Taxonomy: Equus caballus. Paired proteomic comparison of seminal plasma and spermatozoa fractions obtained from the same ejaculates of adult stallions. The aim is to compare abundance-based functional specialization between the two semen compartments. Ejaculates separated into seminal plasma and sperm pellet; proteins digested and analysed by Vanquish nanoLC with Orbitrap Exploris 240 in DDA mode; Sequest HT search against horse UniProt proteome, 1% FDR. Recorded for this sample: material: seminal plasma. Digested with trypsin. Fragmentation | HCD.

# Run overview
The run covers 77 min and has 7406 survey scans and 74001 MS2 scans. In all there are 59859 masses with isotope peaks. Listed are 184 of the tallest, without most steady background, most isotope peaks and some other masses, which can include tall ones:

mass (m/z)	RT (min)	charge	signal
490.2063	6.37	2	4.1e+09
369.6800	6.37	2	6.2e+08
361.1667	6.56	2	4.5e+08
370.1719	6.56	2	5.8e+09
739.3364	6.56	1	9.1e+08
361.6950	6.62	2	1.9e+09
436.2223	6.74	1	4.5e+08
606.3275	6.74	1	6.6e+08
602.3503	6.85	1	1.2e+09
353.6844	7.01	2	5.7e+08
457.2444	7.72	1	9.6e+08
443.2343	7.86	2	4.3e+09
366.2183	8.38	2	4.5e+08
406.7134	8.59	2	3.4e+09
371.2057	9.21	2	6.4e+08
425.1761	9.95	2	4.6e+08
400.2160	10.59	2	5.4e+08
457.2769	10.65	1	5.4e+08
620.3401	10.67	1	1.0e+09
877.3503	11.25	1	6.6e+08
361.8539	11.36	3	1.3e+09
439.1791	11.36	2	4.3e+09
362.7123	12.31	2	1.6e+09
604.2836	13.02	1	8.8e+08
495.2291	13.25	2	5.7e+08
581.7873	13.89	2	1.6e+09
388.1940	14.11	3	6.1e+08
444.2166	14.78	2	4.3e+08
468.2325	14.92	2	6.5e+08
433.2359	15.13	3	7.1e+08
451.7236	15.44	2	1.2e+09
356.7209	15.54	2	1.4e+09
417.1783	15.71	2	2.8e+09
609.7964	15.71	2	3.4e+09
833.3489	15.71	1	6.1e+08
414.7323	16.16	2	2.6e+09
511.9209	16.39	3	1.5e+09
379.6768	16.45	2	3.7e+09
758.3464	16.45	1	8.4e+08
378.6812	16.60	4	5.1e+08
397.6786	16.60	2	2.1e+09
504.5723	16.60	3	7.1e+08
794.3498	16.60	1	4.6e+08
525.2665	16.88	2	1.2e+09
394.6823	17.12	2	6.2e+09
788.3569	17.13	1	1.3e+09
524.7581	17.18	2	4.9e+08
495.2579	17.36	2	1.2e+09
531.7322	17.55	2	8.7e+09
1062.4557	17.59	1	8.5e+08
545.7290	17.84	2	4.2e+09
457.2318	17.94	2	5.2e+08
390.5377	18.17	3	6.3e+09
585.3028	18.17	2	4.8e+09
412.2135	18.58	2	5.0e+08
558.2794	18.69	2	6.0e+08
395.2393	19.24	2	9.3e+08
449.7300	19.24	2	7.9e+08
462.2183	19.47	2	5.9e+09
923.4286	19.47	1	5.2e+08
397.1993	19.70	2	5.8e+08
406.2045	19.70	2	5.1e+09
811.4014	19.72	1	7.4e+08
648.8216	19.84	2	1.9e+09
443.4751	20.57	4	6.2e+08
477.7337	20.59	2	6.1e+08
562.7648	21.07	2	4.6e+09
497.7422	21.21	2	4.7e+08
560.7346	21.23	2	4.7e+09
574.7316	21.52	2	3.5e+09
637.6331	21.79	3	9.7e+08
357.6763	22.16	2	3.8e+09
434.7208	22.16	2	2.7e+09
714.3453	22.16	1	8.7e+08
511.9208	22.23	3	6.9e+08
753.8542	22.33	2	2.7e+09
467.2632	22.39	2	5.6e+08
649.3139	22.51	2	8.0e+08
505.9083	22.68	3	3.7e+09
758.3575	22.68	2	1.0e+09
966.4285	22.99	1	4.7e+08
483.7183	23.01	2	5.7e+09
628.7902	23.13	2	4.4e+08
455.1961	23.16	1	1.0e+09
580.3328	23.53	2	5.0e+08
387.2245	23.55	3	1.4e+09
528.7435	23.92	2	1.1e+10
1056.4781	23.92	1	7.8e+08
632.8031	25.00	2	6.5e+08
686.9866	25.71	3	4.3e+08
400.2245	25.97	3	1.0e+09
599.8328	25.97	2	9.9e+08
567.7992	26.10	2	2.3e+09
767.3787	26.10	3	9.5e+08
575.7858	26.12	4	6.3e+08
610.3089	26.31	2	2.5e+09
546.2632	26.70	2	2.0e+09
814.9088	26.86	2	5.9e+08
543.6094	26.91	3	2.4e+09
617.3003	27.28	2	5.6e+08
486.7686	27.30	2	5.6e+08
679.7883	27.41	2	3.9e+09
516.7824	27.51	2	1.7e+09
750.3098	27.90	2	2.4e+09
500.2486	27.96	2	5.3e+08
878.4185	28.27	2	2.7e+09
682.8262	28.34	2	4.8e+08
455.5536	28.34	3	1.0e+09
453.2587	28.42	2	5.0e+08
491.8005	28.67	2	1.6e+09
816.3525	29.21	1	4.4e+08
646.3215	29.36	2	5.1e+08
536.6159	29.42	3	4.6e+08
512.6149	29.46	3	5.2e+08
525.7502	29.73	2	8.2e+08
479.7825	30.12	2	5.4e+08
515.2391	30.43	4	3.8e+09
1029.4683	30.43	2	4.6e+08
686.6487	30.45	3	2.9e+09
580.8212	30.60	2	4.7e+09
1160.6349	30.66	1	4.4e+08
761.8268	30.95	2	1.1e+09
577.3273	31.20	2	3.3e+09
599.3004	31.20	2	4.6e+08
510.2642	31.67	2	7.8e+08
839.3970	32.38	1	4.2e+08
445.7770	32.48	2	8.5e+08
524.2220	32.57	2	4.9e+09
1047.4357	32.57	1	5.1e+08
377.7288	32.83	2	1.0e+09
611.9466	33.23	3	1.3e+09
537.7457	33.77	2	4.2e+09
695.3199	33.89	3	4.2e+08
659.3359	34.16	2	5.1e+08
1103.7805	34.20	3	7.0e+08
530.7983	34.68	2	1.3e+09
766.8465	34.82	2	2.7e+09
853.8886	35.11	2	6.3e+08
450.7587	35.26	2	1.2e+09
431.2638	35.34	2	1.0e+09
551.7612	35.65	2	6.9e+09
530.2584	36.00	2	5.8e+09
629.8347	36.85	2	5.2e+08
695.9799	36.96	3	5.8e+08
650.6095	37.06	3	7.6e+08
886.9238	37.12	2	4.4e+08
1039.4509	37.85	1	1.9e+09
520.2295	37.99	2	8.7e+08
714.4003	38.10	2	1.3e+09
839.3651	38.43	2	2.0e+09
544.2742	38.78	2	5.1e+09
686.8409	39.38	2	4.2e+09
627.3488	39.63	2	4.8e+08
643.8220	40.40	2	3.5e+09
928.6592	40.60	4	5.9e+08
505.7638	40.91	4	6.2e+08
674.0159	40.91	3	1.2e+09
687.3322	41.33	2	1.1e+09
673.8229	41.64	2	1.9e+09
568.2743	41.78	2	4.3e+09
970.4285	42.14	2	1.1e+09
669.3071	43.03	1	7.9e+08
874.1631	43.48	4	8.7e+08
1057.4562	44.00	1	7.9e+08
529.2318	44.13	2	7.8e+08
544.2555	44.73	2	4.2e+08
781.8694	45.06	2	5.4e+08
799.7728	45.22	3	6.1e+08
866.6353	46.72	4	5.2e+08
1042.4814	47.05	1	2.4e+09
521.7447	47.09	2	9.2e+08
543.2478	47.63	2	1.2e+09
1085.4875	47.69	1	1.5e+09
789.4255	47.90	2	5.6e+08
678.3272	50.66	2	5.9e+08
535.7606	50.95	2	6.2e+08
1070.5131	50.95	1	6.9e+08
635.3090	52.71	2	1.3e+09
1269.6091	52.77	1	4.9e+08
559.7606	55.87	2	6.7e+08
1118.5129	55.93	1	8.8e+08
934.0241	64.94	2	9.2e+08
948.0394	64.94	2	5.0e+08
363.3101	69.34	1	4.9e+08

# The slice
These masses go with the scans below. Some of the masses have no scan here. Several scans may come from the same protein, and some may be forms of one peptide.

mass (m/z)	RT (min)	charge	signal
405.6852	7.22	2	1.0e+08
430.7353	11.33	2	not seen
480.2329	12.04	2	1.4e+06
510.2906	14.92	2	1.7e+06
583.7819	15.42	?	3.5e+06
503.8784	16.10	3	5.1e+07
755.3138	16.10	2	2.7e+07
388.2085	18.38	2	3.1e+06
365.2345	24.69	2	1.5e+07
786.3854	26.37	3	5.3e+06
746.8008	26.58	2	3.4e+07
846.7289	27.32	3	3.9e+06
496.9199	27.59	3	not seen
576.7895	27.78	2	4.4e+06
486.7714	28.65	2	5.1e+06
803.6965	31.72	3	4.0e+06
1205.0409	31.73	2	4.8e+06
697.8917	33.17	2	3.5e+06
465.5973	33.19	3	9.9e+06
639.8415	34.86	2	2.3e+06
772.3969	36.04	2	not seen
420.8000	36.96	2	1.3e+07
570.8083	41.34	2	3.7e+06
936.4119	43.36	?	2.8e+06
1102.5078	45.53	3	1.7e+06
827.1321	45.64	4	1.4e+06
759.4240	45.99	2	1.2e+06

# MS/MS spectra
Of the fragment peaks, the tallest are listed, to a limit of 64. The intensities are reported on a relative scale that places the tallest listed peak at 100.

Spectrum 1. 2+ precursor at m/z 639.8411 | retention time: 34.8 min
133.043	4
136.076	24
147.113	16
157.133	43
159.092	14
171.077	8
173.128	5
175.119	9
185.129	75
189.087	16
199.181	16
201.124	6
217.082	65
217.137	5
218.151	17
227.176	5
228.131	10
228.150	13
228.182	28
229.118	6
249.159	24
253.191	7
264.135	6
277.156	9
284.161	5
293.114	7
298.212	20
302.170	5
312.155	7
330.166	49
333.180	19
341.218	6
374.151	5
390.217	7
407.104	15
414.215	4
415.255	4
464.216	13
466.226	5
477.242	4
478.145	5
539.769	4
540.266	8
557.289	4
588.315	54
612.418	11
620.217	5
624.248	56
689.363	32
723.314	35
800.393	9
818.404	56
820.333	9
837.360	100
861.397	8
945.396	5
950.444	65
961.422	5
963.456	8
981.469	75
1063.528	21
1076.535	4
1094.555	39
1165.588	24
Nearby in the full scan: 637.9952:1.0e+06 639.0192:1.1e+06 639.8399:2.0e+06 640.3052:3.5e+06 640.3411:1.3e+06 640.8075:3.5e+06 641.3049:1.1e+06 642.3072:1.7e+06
Identified fragments: 147.113 = y1+ +K; 390.217 = y3+ +GW; 588.315 = y5+ +PT; 689.363 = y6+ +T; 818.404 = y7+ +E; 981.469 = y8+ +Y; 1094.555 = y9+ +L; 1165.588 = y10+ +A; 185.129 = b2+ +IA; 298.212 = b3+ +L; 800.393 = y7-H2O+; 963.456 = y8-H2O+; 1076.535 = y9-H2O+; 157.133 = a2+; 249.159 = int LY-CO; 277.156 = int LY; 293.114 = int YE; 136.076 = imm Y; 159.092 = imm W
Proposed peptide: IALYETPTGWK (confidence 99%)
Looks chimeric with: TDLLNVC(cam)MDAK, charge 2, m/z 640.30; its peaks: 217.082 = b2+; 218.151 = y2+; 330.166 = b3+; 333.180 = y3+; 464.216 = y4+; 557.289 = b5+; 624.248 = y5+; 723.314 = y6+; 837.360 = y7+; 950.444 = y8+; 1063.528 = y9+

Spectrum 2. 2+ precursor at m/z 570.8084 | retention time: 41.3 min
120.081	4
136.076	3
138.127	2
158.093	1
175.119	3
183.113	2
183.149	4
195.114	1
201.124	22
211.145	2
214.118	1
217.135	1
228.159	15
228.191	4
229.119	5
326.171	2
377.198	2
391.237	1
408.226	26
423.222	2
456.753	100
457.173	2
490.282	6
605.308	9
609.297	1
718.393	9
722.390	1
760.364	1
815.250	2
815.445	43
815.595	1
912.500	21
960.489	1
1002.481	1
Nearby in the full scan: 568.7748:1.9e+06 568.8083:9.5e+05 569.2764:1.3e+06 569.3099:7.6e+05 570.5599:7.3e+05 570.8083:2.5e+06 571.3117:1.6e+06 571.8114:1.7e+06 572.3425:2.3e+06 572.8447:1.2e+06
Identified fragments: 175.119 = y1+ +R; 377.198 = y3+ +AM; 490.282 = y4+ +L; 605.308 = y5+ +D; 718.393 = y6+ +L; 815.445 = y7+ +P; 408.226 = y7++; 912.500 = y8+ +P; 456.753 = y8++; 229.119 = b2+ +DL; 326.171 = b3+ +P; 423.222 = b4+ +P; 158.093 = y1-NH3+; 201.124 = a2+; 183.149 = int LP-CO; 195.114 = int PP; 211.145 = int LP
Proposed peptide: DLPPLDLAMR (confidence 99%)

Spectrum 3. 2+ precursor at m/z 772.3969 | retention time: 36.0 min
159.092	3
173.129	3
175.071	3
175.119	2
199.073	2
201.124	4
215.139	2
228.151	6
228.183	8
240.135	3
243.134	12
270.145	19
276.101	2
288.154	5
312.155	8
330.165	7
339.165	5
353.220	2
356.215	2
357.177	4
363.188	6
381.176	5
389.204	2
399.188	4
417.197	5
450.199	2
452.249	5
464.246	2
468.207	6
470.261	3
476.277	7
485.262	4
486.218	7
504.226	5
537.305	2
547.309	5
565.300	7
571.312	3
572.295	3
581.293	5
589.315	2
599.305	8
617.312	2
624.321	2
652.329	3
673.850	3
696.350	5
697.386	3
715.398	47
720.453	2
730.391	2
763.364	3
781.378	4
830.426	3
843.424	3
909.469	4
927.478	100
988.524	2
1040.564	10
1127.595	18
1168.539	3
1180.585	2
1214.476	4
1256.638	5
Identified fragments: 363.188 = y3+ +SEK; 547.309 = y5+ +AL; 715.398 = y7+ +PA; 830.426 = y8+ +D; 927.478 = y9+ +P; 464.246 = y9++; 1040.564 = y10+ +L; 1127.595 = y11+ +S; 1256.638 = y12+ +E; 175.071 = b2+ +SS; 288.154 = b3+ +L; 417.197 = b4+ +E; 504.226 = b5+ +S; 617.312 = b6+ +L; 697.386 = y7-H2O+; 909.469 = y9-H2O+; 270.145 = b3-H2O+; 399.188 = b4-H2O+; 486.218 = b5-H2O+; 599.305 = b6-H2O+; 696.350 = b7-H2O+; 389.204 = a4+; 173.129 = int SL-CO; 201.124 = int SL; 215.139 = int LE-CO; 240.135 = int PAA; 243.134 = int LE; 312.155 = int SLE-H2O; 330.165 = int SLE; 353.220 = int PAAL; 381.176 = int PDPA; 565.300 = int PDPAAL
Proposed peptide: SSLESLPDPAALSEK (confidence 99%)

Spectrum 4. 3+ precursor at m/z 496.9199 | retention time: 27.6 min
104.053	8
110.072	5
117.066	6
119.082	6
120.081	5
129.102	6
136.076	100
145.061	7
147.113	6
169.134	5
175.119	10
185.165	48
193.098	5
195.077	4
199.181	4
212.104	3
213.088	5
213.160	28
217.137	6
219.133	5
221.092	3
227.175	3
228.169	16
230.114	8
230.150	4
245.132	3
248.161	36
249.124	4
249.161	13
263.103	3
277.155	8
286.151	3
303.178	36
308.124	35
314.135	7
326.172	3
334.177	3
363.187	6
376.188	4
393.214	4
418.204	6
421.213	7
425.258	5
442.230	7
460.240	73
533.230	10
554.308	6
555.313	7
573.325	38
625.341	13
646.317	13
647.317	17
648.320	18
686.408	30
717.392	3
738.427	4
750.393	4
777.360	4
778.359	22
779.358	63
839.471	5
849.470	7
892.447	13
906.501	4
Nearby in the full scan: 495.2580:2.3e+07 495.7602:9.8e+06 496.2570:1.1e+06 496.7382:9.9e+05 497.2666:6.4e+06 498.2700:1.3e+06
Identified fragments: 175.119 = y1+ +R; 425.258 = y3+ +LH; 554.308 = y4+ +E; 625.341 = y5+ +A; 738.427 = y6+ +L; 839.471 = y7+ +T; 230.114 = b2+ +TQ; 212.104 = b2-H2O+; 213.088 = b2-NH3+; 110.072 = imm H; 136.076 = imm Y
Proposed peptide: TQYEQTLAELHR (confidence 99%)

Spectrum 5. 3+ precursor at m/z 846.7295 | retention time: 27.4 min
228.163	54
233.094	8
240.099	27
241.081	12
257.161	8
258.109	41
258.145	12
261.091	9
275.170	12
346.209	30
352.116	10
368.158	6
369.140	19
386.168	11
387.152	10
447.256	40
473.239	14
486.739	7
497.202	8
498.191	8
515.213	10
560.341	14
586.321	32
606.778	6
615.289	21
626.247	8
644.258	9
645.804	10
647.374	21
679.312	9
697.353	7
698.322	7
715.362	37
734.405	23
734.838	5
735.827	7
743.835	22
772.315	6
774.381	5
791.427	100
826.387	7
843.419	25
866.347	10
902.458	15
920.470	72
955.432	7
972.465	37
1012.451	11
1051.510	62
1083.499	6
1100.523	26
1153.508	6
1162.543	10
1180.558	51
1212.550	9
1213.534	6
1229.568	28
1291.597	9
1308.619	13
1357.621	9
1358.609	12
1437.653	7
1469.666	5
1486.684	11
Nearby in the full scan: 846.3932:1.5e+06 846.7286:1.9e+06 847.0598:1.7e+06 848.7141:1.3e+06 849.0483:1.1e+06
Identified fragments: 275.170 = y2+ +QK; 346.209 = y3+ +A; 447.256 = y4+ +T; 560.341 = y5+ +L; 647.374 = y6+ +S; 734.405 = y7+ +S; 791.427 = y8+ +G; 920.470 = y9+ +E; 1051.510 = y10+ +M; 1180.558 = y11+ +E; 1308.619 = y12+ +Q; 1437.653 = y13+ +E; 473.239 = b4+; 586.321 = b5+ +L; 715.362 = b6+ +E; 843.419 = b7+ +Q; 972.465 = b8+ +E; 486.739 = b8++; 1100.523 = b9+ +Q; 1229.568 = b10+ +E; 615.289 = b10++; 1357.621 = b11+ +Q; 679.312 = b11++; 743.835 = b12++ +E; 257.161 = y2-H2O+; 258.145 = y2-NH3+; 902.458 = y9-H2O+; 1162.543 = y11-H2O+; 1291.597 = y12-NH3+; 645.804 = y12-H2O++; 697.353 = b6-H2O+; 826.387 = b7-NH3+; 955.432 = b8-NH3+; 1083.499 = b9-NH3+; 1212.550 = b10-NH3+; 606.778 = b10-NH3++; 734.838 = b12-H2O++; 233.094 = int EM-CO; 240.099 = int EQ-H2O; 258.109 = int EQ; 261.091 = int EM; 368.158 = int QEQ-H2O; 369.140 = int EQE-H2O; 386.168 = int QEQ; 387.152 = int EQE; 515.213 = int EQEQ
Proposed peptide: KTNELEQEQEQEMEGSSLTAQK at M+1 (confidence 99%)

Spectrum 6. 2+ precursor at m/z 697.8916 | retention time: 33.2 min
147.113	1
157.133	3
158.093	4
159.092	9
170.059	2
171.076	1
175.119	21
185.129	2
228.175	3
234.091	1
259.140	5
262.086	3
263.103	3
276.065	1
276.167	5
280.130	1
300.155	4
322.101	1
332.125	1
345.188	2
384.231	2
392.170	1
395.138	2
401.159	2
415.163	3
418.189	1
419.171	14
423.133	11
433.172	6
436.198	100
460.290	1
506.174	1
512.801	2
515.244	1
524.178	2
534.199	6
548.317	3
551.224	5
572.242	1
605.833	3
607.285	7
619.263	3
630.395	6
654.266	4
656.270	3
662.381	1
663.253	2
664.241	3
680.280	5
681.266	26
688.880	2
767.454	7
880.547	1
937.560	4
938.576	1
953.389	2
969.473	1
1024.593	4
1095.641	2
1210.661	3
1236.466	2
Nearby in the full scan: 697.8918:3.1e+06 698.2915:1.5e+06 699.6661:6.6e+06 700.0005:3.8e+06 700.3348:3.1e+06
Identified fragments: 175.119 = y1+ +R; 460.290 = y4+ +TAL; 630.395 = y6+ +GL; 767.454 = y7+ +H; 384.231 = y7++; 880.547 = y8+ +L; 937.560 = y9+ +G; 1024.593 = y10+ +S; 512.801 = y10++; 1095.641 = y11+ +A; 548.317 = y11++; 1210.661 = y12+ +D; 605.833 = y12++; 662.381 = y13++ +L; 185.129 = b2+ +AL; 300.155 = b3+ +D; 515.244 = b6+ +ASG; 158.093 = y1-NH3+; 157.133 = a2+; 688.880 = parent-H2O++
Proposed peptide: ALDASGLHGLTALR (confidence 99%)

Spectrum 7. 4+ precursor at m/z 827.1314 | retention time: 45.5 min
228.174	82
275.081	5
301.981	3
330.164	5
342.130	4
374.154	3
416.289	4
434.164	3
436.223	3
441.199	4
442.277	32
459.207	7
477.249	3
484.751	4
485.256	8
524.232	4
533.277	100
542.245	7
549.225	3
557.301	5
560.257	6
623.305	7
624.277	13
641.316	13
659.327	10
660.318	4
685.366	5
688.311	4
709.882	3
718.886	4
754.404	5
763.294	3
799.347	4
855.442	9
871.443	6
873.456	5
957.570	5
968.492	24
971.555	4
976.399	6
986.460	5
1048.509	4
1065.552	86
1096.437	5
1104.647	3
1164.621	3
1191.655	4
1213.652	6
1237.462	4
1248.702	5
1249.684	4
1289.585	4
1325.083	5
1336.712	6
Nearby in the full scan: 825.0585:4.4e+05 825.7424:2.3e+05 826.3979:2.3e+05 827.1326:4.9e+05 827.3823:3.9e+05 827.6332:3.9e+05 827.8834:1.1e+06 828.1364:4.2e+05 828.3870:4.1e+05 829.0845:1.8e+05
Identified fragments: 442.277 = y4+; 557.301 = y5+ +D; 685.366 = y6+ +Q; 871.443 = y7+ +W; 436.223 = y7++; 968.492 = y8+ +P; 484.751 = y8++; 1065.552 = y9+ +P; 533.277 = y9++; 1164.621 = y10+ +V; 330.164 = b3+ +TVE; 459.207 = b4+ +E; 560.257 = b5+ +T; 659.327 = b6+ +V; 873.456 = b8+ +IT; 1048.509 = y9-NH3+; 441.199 = b4-H2O+; 542.245 = b5-H2O+; 641.316 = b6-H2O+; 754.404 = b7-H2O+; 855.442 = b8-H2O+; 275.081 = int C(cam)N; 624.277 = int PPWQD
Proposed peptide: TVEETVITMTC(cam)C(cam)QSNLC(cam)NVPPWQDPLGR (confidence 90%)

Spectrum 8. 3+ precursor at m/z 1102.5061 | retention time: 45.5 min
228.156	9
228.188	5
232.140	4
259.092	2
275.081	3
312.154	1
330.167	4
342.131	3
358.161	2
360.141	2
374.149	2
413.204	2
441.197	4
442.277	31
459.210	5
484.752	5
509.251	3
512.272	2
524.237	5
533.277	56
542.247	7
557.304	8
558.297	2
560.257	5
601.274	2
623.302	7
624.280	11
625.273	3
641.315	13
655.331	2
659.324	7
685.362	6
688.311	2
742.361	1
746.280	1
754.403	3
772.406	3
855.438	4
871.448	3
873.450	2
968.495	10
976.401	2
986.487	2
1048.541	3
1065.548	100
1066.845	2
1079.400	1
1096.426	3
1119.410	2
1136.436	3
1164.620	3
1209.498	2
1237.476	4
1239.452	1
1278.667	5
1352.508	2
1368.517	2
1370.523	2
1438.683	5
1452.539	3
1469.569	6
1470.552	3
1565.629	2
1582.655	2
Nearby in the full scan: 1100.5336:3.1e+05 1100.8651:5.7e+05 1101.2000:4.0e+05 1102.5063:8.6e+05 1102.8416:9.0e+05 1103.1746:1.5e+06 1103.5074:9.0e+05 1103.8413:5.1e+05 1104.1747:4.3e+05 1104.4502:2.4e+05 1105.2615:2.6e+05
Same neutral mass as scan 7, in a different charge state and at about the same time. The peaks in common include that scan's y5+, y6+, y7+, y8+, y8++, y9+, y9++ and y10+.
Identified fragments: 232.140 = y2+ +GR; 442.277 = y4+ +PL; 557.304 = y5+ +D; 685.362 = y6+ +Q; 871.448 = y7+ +W; 968.495 = y8+ +P; 484.752 = y8++; 1065.548 = y9+ +P; 533.277 = y9++; 1164.620 = y10+ +V; 1278.667 = y11+ +N; 1438.683 = y12+ +C(cam); 330.167 = b3+ +TVE; 459.210 = b4+ +E; 560.257 = b5+ +T; 659.324 = b6+ +V; 772.406 = b7+ +I; 873.450 = b8+ +T; 312.154 = b3-H2O+; 441.197 = b4-H2O+; 542.247 = b5-H2O+; 641.315 = b6-H2O+; 754.403 = b7-H2O+; 855.438 = b8-H2O+; 986.487 = b9-H2O+; 259.092 = int EE; 275.081 = int C(cam)N; 342.131 = int EET-H2O; 358.161 = int VEE; 360.141 = int EET; 374.149 = int C(cam)NV; 509.251 = int PPWQ; 624.280 = int PPWQD
Proposed peptide: TVEETVITMTC(cam)C(cam)QSNLC(cam)NVPPWQDPLGR (confidence 99%)

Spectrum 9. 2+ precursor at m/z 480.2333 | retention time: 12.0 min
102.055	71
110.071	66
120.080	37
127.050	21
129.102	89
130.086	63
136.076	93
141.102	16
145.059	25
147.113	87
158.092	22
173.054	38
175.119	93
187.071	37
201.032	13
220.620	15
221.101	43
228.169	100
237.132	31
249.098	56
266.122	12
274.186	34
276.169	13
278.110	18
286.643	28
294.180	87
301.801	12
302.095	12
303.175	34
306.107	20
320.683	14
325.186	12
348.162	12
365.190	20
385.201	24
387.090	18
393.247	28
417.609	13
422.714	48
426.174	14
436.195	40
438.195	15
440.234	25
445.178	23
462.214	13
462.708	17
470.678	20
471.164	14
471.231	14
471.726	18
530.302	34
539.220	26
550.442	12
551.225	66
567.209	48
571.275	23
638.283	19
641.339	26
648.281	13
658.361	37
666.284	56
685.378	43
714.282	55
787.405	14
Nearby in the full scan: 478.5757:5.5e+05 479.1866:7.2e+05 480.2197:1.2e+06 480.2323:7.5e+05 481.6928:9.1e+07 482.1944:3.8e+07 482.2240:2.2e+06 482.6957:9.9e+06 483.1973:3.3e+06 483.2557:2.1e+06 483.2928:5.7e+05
Identified fragments: 147.113 = y1+ +K; 294.180 = y2+ +F; 393.247 = y3+ +V; 530.302 = y4+ +H; 658.361 = y5+ +Q; 787.405 = y6+ +E; 422.714 = y7++ +G; 173.054 = b2+ +DG; 302.095 = b3+ +E; 567.209 = b5+ +QH; 666.284 = b6+ +V; 129.102 = y1-H2O+; 130.086 = y1-NH3+; 276.169 = y2-H2O+; 641.339 = y5-NH3+; 385.201 = y6-H2O++; 145.059 = a2+; 539.220 = a5+; 638.283 = a6+; 471.231 = parent-H2O++; 365.190 = int QHV; 102.055 = imm E; 110.071 = imm H; 120.080 = imm F
Proposed peptide: DGEQHVFK (confidence 99%)

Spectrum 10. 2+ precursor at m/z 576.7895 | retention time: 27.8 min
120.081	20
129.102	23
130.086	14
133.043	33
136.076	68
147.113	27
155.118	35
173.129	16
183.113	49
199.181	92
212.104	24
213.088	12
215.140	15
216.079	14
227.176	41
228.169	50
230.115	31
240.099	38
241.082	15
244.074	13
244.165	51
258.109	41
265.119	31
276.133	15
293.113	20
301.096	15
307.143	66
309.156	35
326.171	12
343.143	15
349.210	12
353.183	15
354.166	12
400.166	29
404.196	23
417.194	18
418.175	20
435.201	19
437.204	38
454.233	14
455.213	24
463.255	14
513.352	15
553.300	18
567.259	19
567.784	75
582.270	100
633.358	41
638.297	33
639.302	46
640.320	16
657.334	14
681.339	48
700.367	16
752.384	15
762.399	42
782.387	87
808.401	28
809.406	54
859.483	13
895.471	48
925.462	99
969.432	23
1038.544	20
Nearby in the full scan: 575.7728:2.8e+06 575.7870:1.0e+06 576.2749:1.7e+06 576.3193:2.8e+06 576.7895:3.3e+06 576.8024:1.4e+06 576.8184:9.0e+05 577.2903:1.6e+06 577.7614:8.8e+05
Identified fragments: 147.113 = y1+ +K; 307.143 = y2+ +C(cam); 435.201 = y3+ +Q; 582.270 = y4+ +F; 681.339 = y5+ +V; 782.387 = y6+ +T; 895.471 = y7+ +I; 258.109 = b2+ +QE; 129.102 = y1-H2O+; 130.086 = y1-NH3+; 417.194 = y3-H2O+; 418.175 = y3-NH3+; 240.099 = b2-H2O+; 241.082 = b2-NH3+; 353.183 = b3-H2O+; 354.166 = b3-NH3+; 454.233 = b4-H2O+; 455.213 = b4-NH3+; 553.300 = b5-H2O+; 700.367 = b6-H2O+; 230.115 = a2+; 567.784 = parent-H2O++; 120.081 = imm F; 133.043 = imm C(cam)
Proposed peptide: QEITVFQC(cam)K (confidence 99%)

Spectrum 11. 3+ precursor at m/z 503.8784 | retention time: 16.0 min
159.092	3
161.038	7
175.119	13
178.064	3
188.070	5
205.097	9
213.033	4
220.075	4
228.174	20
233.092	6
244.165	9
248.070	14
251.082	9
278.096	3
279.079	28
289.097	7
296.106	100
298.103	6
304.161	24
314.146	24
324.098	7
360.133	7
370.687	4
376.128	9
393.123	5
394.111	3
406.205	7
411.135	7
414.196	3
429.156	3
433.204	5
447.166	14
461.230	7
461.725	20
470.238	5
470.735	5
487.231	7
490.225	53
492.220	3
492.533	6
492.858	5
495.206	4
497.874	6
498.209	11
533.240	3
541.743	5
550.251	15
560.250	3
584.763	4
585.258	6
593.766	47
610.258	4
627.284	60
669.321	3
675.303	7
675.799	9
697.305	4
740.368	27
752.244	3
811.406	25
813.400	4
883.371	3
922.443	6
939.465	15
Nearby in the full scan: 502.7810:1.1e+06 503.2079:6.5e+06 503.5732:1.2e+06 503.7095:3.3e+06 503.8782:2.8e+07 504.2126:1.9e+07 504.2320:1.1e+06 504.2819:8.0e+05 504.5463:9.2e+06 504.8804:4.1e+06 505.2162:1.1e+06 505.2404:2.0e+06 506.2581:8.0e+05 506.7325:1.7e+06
Identified fragments: 175.119 = y1+ +R; 304.161 = y2+ +E; 433.204 = y3+ +E; 490.225 = y4+ +G; 627.284 = y5+ +H; 314.146 = y5++; 740.368 = y6+ +L; 370.687 = y6++; 811.406 = y7+ +A; 406.205 = y7++; 939.465 = y8+ +Q; 470.238 = y8++; 550.251 = y9++ +C(cam); 593.766 = y10++ +S; 675.303 = y11++ +Y; 324.098 = b2+ +C(cam)Y; 411.135 = b3+ +S; 610.258 = y5-NH3+; 922.443 = y8-NH3+; 461.230 = y8-H2O++; 461.725 = y8-NH3++; 584.763 = y10-H2O++; 585.258 = y10-NH3++; 393.123 = b3-H2O+; 752.244 = b6-H2O+; 296.106 = a2+; 497.874 = parent-H2O+++; 220.075 = int SC(cam)-CO; 248.070 = int SC(cam); 289.097 = int C(cam)Q; 360.133 = int C(cam)QA; 376.128 = int SC(cam)Q; 447.166 = int SC(cam)QA; 470.735 = y8++ M+1; 498.209 = parent-H2O+++ M+1; 675.799 = y11++ M+1
Proposed peptide: C(cam)YSC(cam)QALHGEER (confidence 99%)

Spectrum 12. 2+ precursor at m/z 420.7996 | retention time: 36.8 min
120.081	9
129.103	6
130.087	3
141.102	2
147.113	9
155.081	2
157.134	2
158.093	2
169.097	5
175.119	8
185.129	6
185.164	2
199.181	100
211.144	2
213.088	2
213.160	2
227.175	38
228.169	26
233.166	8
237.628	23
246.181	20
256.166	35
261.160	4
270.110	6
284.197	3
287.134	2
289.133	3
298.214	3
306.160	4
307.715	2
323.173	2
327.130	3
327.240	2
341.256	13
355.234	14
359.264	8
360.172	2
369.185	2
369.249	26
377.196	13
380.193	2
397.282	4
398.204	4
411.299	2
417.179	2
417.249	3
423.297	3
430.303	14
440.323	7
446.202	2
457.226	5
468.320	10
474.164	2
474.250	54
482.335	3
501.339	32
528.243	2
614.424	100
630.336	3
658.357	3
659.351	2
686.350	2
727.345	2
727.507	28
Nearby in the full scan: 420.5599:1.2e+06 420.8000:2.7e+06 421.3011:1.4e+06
Identified fragments: 147.113 = y1+ +K; 246.181 = y2+ +V; 359.264 = y3+ +L; 430.303 = y4+ +A; 501.339 = y5+ +A; 614.424 = y6+ +L; 307.715 = y6++; 727.507 = y7+ +L; 227.175 = b2+ +LL; 411.299 = b4+ +LA; 482.335 = b5+ +A; 129.103 = y1-H2O+; 130.087 = y1-NH3+; 228.169 = y2-H2O+; 341.256 = y3-H2O+; 199.181 = a2+; 157.134 = int LA-CO; 185.129 = int LA; 185.164 = int LV-CO; 213.160 = int LV; 256.166 = int LAA; 284.197 = int ALV; 298.214 = int LLA; 355.234 = int AALV; 369.249 = int LLAA
Proposed peptide: LLLAALVK (confidence 99%)

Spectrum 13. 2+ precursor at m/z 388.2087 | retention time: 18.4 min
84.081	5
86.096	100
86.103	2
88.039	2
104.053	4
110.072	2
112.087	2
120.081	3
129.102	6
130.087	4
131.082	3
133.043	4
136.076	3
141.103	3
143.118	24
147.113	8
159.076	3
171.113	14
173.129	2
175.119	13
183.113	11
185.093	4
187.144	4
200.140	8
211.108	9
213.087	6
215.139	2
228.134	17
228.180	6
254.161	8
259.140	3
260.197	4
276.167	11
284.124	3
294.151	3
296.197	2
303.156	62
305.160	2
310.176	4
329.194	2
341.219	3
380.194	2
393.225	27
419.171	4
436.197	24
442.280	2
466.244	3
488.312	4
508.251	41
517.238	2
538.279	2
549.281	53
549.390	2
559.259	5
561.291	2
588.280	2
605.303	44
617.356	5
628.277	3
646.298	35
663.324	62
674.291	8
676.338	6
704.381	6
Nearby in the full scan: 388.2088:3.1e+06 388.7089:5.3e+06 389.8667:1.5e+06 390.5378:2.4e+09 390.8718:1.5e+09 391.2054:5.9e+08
Identified fragments: 175.119 = y1+ +R; 393.225 = y3+ +AF; 508.251 = y4+ +D; 605.303 = y5+ +P; 303.156 = y5++; 676.338 = y6+ +A; 171.113 = b2+ +VA; 305.160 = y2-NH3+; 588.280 = y5-NH3+; 294.151 = y5-H2O++; 143.118 = a2+; 284.124 = int APD; 88.039 = imm D; 112.087 = imm R-NH3; 120.081 = imm F
Proposed peptide: VAPDAFR (confidence 98%)

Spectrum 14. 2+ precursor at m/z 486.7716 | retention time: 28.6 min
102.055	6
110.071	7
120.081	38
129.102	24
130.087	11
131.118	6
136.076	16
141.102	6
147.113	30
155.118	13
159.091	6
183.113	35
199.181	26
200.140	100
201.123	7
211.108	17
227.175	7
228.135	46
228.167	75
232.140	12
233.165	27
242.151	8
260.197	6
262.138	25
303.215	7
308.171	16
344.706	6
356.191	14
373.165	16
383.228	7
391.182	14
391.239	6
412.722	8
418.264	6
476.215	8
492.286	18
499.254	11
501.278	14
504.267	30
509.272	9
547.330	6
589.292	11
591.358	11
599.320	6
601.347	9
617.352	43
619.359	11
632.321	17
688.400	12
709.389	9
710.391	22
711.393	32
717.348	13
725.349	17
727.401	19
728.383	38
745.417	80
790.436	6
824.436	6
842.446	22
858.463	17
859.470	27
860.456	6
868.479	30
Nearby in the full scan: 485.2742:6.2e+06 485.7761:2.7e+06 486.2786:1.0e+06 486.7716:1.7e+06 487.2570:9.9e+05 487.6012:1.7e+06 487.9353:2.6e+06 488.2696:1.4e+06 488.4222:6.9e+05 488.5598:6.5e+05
Identified fragments: 147.113 = y1+ +K; 262.138 = y2+ +D; 391.182 = y3+ +E; 504.267 = y4+ +L; 617.352 = y5+ +L; 745.417 = y6+ +Q; 228.135 = b2+ +NL; 356.191 = b3+ +Q; 711.393 = b6+ +LLE; 129.102 = y1-H2O+; 130.087 = y1-NH3+; 373.165 = y3-H2O+; 727.401 = y6-H2O+; 728.383 = y6-NH3+; 211.108 = b2-NH3+; 200.140 = a2+; 199.181 = int LL-CO; 227.175 = int LL; 242.151 = int LQ; 102.055 = imm E
Proposed peptide: NLQLLEDK (confidence 99%)
Looks chimeric with: GIHPTIISESFQK, charge 3, m/z 486.27; its peaks: 308.171 = b3+; 509.272 = y4+; 619.359 = b6+; 725.349 = y6+

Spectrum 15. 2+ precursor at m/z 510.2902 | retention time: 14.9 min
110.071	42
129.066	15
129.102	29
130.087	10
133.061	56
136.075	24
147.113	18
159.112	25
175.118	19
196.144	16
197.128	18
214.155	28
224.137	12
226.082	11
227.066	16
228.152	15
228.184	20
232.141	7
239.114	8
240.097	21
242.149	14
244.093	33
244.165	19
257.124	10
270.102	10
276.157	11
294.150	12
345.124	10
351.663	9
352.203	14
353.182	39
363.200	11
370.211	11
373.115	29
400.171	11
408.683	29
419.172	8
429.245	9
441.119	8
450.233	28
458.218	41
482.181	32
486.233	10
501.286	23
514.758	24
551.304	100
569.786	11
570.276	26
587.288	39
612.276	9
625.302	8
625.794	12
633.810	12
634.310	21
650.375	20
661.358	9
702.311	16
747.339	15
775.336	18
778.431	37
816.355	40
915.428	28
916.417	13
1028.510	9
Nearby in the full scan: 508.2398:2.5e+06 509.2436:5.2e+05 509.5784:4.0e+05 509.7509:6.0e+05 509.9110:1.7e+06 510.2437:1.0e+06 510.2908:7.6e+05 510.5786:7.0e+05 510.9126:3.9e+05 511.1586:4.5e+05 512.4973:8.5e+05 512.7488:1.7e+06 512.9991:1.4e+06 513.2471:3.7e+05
Identified fragments: 175.118 = y1+ +R; 551.304 = y5+; 276.157 = y5++; 650.375 = y6+ +V; 778.431 = y7+ +Q; 242.149 = b2+ +QL; 370.211 = b3+ +Q; 224.137 = b2-H2O+; 352.203 = b3-H2O+; 353.182 = b3-NH3+; 214.155 = a2+; 501.286 = parent-H2O++; 110.071 = imm H
Proposed peptide: QLQVPAHAR (confidence 95%)

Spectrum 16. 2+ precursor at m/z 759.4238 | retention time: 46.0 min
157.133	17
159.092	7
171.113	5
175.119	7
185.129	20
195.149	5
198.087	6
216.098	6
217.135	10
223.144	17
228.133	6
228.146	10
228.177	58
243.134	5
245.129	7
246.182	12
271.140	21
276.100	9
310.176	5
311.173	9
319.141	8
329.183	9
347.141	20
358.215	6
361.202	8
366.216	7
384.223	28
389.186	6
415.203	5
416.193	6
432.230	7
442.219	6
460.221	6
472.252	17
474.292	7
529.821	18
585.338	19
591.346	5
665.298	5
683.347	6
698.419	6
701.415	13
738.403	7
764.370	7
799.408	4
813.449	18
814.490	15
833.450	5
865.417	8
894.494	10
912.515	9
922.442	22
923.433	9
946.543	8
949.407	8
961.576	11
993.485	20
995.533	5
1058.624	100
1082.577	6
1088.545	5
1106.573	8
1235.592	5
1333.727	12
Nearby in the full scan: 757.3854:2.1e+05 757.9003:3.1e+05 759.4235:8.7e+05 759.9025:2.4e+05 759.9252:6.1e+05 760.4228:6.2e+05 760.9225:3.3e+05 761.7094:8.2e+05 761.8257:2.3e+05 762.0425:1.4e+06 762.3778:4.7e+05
Identified fragments: 246.182 = y2+ +VK; 361.202 = y3+ +D; 474.292 = y4+ +I; 701.415 = y6+ +NI; 814.490 = y7+ +L; 961.576 = y8+ +F; 1058.624 = y9+ +P; 529.821 = y9++; 1333.727 = y12+ +SGM; 185.129 = b2+ +IA; 329.183 = b4+ +SG; 460.221 = b5+ +M; 311.173 = b4-H2O+; 442.219 = b5-H2O+; 799.408 = b8-H2O+; 157.133 = a2+; 432.230 = a5+; 198.087 = int ASG-H2O; 216.098 = int ASG; 276.100 = int SGM; 347.141 = int ASGM; 358.215 = int PFL; 585.338 = int PFLNI
Proposed peptide: IASGMPFLNIIDVK (confidence 99%)

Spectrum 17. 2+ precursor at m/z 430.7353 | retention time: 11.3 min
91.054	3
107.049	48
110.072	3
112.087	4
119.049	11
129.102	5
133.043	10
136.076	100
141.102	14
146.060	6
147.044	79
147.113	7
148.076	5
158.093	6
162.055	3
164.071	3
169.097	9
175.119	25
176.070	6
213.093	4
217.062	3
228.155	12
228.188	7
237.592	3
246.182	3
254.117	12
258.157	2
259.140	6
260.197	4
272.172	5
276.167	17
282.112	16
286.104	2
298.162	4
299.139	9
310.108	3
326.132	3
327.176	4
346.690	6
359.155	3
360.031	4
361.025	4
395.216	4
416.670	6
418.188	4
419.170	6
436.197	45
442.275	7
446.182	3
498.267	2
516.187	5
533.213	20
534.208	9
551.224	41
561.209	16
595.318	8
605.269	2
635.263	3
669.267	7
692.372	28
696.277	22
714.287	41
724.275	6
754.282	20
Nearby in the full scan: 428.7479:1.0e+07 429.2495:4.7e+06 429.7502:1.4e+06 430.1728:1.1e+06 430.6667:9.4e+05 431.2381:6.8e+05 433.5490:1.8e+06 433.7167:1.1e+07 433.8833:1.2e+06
Identified fragments: 175.119 = y1+ +R; 272.172 = y2+ +P; 498.267 = y4+ +PE; 595.318 = y5+ +P; 298.162 = y5++; 692.372 = y6+ +P; 346.690 = y6++; 395.216 = y7++ +P; 169.097 = b2+ +AP; 158.093 = y1-NH3+; 141.102 = a2+; 112.087 = imm R-NH3
Proposed peptide: APPPPEPR (confidence 90%)

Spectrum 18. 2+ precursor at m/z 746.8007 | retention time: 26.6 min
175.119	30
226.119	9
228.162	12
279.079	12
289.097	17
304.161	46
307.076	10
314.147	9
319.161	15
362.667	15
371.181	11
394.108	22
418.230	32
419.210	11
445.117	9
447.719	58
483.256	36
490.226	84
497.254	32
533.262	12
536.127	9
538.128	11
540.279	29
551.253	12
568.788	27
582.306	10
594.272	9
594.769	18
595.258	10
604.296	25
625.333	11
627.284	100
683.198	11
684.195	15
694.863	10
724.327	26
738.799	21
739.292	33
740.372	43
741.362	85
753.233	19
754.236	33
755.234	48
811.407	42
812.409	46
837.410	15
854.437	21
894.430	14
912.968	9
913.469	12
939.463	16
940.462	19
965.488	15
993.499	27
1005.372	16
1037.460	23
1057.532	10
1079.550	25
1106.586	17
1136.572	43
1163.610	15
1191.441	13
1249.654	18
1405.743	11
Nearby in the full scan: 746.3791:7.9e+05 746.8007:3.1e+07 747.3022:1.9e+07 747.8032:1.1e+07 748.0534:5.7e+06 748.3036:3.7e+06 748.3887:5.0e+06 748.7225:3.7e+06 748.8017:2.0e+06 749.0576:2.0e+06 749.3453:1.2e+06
Compared with scan 11, this peptide measures about 17.03 Da lighter. The peaks in common include scan 11's y1+, y2+, y4+, y5+, y6+, y7+ and y8+. Shifted by that mass: that scan's b2+ to 307.076, b3+ to 394.108.
Identified fragments: 175.119 = y1+ +R; 304.161 = y2+ +E; 490.226 = y4+ +GE; 627.284 = y5+ +H; 740.372 = y6+ +L; 811.407 = y7+ +A; 939.463 = y8+ +Q; 307.076 = b2+ +C(pyrocam)Y; 394.108 = b3+ +S; 753.233 = b6+ +C(cam)QA; 536.127 = b4-H2O+; 279.079 = a2+
Proposed peptide: C(pyrocam)YSC(cam)QALHGEER (confidence 75%); something unlisted (confidence 25%)

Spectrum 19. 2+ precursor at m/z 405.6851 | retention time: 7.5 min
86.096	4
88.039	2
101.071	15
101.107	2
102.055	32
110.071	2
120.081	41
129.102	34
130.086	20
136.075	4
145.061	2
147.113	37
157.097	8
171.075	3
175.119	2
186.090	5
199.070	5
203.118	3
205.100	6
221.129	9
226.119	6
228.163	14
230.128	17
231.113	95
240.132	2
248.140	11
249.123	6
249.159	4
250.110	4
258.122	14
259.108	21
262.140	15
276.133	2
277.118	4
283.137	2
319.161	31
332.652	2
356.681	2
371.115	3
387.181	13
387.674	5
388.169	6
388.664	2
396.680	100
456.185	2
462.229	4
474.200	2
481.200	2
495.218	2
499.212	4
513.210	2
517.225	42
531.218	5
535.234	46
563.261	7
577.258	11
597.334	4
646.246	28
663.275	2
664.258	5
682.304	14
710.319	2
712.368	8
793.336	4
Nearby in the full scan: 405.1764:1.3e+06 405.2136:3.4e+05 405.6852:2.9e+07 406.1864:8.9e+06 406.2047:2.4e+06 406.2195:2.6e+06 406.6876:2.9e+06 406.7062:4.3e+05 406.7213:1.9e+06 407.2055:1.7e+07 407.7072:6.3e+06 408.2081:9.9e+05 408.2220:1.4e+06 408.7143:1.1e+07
Identified fragments: 147.113 = y1+ +K; 262.140 = y2+ +D; 319.161 = y3+ +G; 535.234 = y5+ +SE; 682.304 = y6+ +F; 276.133 = b2+ +QF; 664.258 = b6+; 129.102 = y1-H2O+; 130.086 = y1-NH3+; 517.225 = y5-H2O+; 332.652 = y6-H2O++; 258.122 = b2-H2O+; 259.108 = b2-NH3+; 474.200 = b4-H2O+; 531.218 = b5-H2O+; 646.246 = b6-H2O+; 101.071 = a1+; 248.140 = a2+; 396.680 = parent-H2O++; 88.039 = imm D; 101.107 = imm K; 102.055 = imm E; 120.081 = imm F
Proposed peptide: QFSEGDK (confidence 95%)

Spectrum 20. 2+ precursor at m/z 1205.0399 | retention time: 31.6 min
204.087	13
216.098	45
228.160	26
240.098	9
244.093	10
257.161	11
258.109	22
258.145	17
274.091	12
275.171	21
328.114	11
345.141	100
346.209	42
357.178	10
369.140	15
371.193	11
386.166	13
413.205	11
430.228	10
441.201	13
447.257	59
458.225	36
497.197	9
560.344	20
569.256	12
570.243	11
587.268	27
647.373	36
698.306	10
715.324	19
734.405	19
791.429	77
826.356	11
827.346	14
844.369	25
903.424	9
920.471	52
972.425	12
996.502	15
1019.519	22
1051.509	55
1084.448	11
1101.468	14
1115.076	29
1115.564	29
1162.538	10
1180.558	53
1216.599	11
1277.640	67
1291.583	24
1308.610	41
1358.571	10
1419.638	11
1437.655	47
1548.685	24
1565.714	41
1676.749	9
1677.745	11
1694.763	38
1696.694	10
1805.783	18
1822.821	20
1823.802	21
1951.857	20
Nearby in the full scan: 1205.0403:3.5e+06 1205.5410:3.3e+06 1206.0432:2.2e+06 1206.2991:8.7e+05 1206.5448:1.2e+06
Identified fragments: 275.171 = y2+ +QK; 346.209 = y3+ +A; 447.257 = y4+ +T; 560.344 = y5+ +L; 647.373 = y6+ +S; 734.405 = y7+ +S; 791.429 = y8+ +G; 920.471 = y9+ +E; 1051.509 = y10+ +M; 1180.558 = y11+ +E; 1308.610 = y12+ +Q; 1437.655 = y13+ +E; 1565.714 = y14+ +Q; 1694.763 = y15+ +E; 1822.821 = y16+ +Q; 1951.857 = y17+ +E; 216.098 = b2+ +TN; 345.141 = b3+ +E; 458.225 = b4+ +L; 587.268 = b5+ +E; 715.324 = b6+ +Q; 844.369 = b7+ +E; 972.425 = b8+ +Q; 1101.468 = b9+ +E; 1358.571 = b11+ +QE; 257.161 = y2-H2O+; 258.145 = y2-NH3+; 430.228 = y4-NH3+; 1162.538 = y11-H2O+; 1291.583 = y12-NH3+; 1419.638 = y13-H2O+; 1548.685 = y14-NH3+; 1676.749 = y15-H2O+; 1805.783 = y16-NH3+; 328.114 = b3-NH3+; 441.201 = b4-NH3+; 569.256 = b5-H2O+; 570.243 = b5-NH3+; 698.306 = b6-NH3+; 826.356 = b7-H2O+; 827.346 = b7-NH3+; 1084.448 = b9-NH3+; 240.098 = int EQ-H2O; 244.093 = int NE; 258.109 = int EQ; 357.178 = int NEL; 371.193 = int LEQ; 386.166 = int QEQ; 1677.745 = y15-H2O+ M+1
Proposed peptide: TNELEQEQEQEMEGSSLTAQK (confidence 99%)

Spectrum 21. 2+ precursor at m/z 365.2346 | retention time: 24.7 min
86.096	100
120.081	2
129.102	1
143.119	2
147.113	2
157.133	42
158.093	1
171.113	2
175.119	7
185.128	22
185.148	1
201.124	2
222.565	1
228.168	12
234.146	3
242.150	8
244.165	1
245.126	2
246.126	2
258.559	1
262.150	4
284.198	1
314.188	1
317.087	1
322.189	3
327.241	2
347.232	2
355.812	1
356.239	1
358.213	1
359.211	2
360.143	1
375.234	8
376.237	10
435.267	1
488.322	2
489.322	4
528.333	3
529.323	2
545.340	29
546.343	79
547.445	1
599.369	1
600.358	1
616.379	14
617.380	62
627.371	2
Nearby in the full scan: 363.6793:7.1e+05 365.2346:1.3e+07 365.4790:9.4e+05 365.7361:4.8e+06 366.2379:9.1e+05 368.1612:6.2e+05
Identified fragments: 175.119 = y1+ +R; 262.150 = y2+ +S; 375.234 = y3+ +L; 488.322 = y4+ +L; 545.340 = y5+ +G; 616.379 = y6+ +A; 185.128 = b2+ +LA; 242.150 = b3+ +G; 158.093 = y1-NH3+; 245.126 = y2-NH3+; 358.213 = y3-NH3+; 157.133 = a2+; 143.119 = int GL-CO; 171.113 = int GL; 201.124 = int LS; 284.198 = int GLL; 86.096 = imm L/I
Proposed peptide: LAGLLSR (confidence 99%)

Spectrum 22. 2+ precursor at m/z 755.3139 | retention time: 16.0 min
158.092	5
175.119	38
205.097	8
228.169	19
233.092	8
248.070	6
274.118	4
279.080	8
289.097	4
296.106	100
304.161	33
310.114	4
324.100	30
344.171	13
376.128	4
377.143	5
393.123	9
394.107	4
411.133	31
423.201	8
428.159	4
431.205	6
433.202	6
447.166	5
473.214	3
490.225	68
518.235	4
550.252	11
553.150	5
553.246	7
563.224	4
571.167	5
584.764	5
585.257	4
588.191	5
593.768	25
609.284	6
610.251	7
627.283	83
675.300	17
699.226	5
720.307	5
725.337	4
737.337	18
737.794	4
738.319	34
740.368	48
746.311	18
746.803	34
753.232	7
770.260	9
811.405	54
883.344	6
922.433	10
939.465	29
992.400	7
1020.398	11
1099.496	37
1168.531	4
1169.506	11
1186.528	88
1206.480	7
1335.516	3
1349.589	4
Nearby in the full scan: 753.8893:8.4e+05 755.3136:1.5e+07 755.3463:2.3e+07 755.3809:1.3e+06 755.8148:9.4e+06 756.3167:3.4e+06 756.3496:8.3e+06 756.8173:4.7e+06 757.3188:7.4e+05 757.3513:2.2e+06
The same neutral mass as scan 11, in a different charge state and at about the same time. Shared peaks include scan 11's y4+, y5+, y6+, y7+, y8+, y9++, y10++ and y11++.
Identified fragments: 175.119 = y1+ +R; 304.161 = y2+ +E; 433.202 = y3+ +E; 490.225 = y4+ +G; 627.283 = y5+ +H; 740.368 = y6+ +L; 811.405 = y7+ +A; 939.465 = y8+ +Q; 1099.496 = y9+ +C(cam); 550.252 = y9++; 1186.528 = y10+ +S; 593.768 = y10++; 1349.589 = y11+ +Y; 675.300 = y11++; 324.100 = b2+ +C(cam)Y; 411.133 = b3+ +S; 571.167 = b4+ +C(cam); 699.226 = b5+ +Q; 770.260 = b6+ +A; 883.344 = b7+ +L; 1020.398 = b8+ +H; 1335.516 = b11+ +GEE; 158.092 = y1-NH3+; 922.433 = y8-NH3+; 1169.506 = y10-NH3+; 584.764 = y10-H2O++; 585.257 = y10-NH3++; 393.123 = b3-H2O+; 553.150 = b4-H2O+; 753.232 = b6-NH3+; 296.106 = a2+; 746.311 = parent-H2O++; 746.803 = parent-NH3++; 248.070 = int SC(cam); 289.097 = int C(cam)Q; 376.128 = int SC(cam)Q; 447.166 = int SC(cam)QA; 473.214 = int C(cam)QAL
Proposed peptide: C(cam)YSC(cam)QALHGEER (confidence 99%)

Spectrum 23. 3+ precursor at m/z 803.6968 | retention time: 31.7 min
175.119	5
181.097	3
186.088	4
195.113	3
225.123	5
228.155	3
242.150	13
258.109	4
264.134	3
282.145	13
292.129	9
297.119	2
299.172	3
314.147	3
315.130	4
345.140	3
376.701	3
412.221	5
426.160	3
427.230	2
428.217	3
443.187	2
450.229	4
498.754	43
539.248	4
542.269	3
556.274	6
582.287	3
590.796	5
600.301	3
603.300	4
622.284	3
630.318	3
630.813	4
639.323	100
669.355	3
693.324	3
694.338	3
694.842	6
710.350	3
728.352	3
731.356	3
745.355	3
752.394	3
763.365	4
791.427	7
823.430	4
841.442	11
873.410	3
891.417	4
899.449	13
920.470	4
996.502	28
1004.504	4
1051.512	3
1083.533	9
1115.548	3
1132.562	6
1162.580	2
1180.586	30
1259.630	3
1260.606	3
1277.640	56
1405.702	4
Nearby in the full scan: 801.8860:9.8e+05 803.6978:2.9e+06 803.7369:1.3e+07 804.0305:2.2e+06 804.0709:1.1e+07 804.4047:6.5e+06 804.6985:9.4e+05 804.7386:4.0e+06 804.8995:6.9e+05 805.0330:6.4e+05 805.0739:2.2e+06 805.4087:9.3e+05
The same neutral mass as scan 20, at another charge and at about the same time. Shared peaks include that scan's b3+, y8+, y9+ and y10+.
Identified fragments: 791.427 = y8+; 920.470 = y9+ +E; 1051.512 = y10+ +M; 345.140 = b3+ +TNE
Proposed peptide: TNELEQEQEQEMEGSSLTAQK (confidence 60%); something unlisted (confidence 40%)
Looks chimeric with: IQGQELTAYQPPSPPAQSGFHR, charge 3, m/z 803.74; its peaks: 175.119 = y1+; 242.150 = b2+; 299.172 = b3+; 427.230 = b4+; 556.274 = b5+; 603.300 = y5+; 669.355 = b6+; 731.356 = y6+; 841.442 = b8+; 899.449 = y8+; 996.502 = y9+; 1004.504 = b9+; 1083.533 = y10+; 1132.562 = b10+; 1180.586 = y11+; 1277.640 = y12+; 1405.702 = y13+

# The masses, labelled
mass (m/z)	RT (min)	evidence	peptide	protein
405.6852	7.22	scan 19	QFSEGDK	PGM1
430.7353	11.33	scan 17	APPPPEPR	GAPDHS
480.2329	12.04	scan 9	DGEQHVFK	CFB
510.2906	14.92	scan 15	QLQVPAHAR	CFB
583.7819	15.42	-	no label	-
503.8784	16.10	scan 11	C(cam)YSC(cam)QALHGEER	GPIHBP1
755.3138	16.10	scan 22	C(cam)YSC(cam)QALHGEER	GPIHBP1
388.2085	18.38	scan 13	VAPDAFR	LRG1
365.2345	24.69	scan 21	LAGLLSR	CALCB
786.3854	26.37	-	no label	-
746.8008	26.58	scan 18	C(pyrocam)YSC(cam)QALHGEER (uncertain)	GPIHBP1, if the peptide is right
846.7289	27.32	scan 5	KTNELEQEQEQEMEGSSLTAQK at M+1	CALCB
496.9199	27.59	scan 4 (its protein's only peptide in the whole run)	TQYEQTLAELHR	PACSIN3 (rests on one peptide)
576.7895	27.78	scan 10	QEITVFQC(cam)K	GAPDHS
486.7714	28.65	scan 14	NLQLLEDK	glutathione transferase (A0A5F5PNV1)
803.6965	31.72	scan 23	TNELEQEQEQEMEGSSLTAQK (uncertain)	CALCB, if the peptide is right
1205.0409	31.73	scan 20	TNELEQEQEQEMEGSSLTAQK	CALCB
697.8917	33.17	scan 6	ALDASGLHGLTALR	LRG1
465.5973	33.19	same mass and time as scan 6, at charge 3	ALDASGLHGLTALR	LRG1
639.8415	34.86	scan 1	IALYETPTGWK	PGM1
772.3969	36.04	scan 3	SSLESLPDPAALSEK	CALCB
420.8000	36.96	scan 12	LLLAALVK	CALCB (or a close relative)
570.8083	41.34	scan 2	DLPPLDLAMR	glutathione transferase (A0A5F5PNV1)
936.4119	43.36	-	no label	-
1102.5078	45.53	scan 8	TVEETVITMTC(cam)C(cam)QSNLC(cam)NVPPWQDPLGR	GPIHBP1
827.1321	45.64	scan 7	TVEETVITMTC(cam)C(cam)QSNLC(cam)NVPPWQDPLGR	GPIHBP1
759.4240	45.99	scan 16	IASGMPFLNIIDVK	BPI fold-containing family A member 1 (F7AX88)

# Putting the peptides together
- Scans 1 and 19: 2 peptides of Phosphoglucomutase-1 (PGM1, F6X8Q2). These scans cover residues 350-360 and 458-464 of its 592 residues.
- Scans 2 and 14: 2 peptides of glutathione transferase (A0A5F5PNV1). These scans cover residues 143-150 and 219-228 of its 264 residues.
- Scans 3, 5, 12, 20 and 21: 5 peptides of Calcitonin gene-related peptide 2 (CALCB, Q9N0T3). These scans cover residues 30-44, 48-55, 61-82 and 95-101 of its 129 residues. 1 of the peptides could also come from a close relative. Scan 23 may belong here too.
- Scans 6 and 13: 2 peptides of Leucine rich alpha-2-glycoprotein 1 (LRG1, A0A9L0T558). These scans cover residues 249-262 and 346-352 of its 442 residues.
- Scans 7, 8, 11 and 22: 2 peptides of Glycosylphosphatidylinositol anchored high density lipoprotein binding protein 1 (GPIHBP1, F6T0H2). These scans cover residues 126-137 and 182-209 of its 238 residues. Scan 18 may belong here too.
- Scans 9 and 15: 2 peptides of Complement factor B (CFB, A0A3Q2IDD2). These scans cover residues 447-454 and 735-743 of its 768 residues.
- Scans 10 and 17: 2 peptides of Glyceraldehyde-3-phosphate dehydrogenase (GAPDHS, A0A3Q2LU41). These scans cover residues 26-33 and 131-139 of its 396 residues.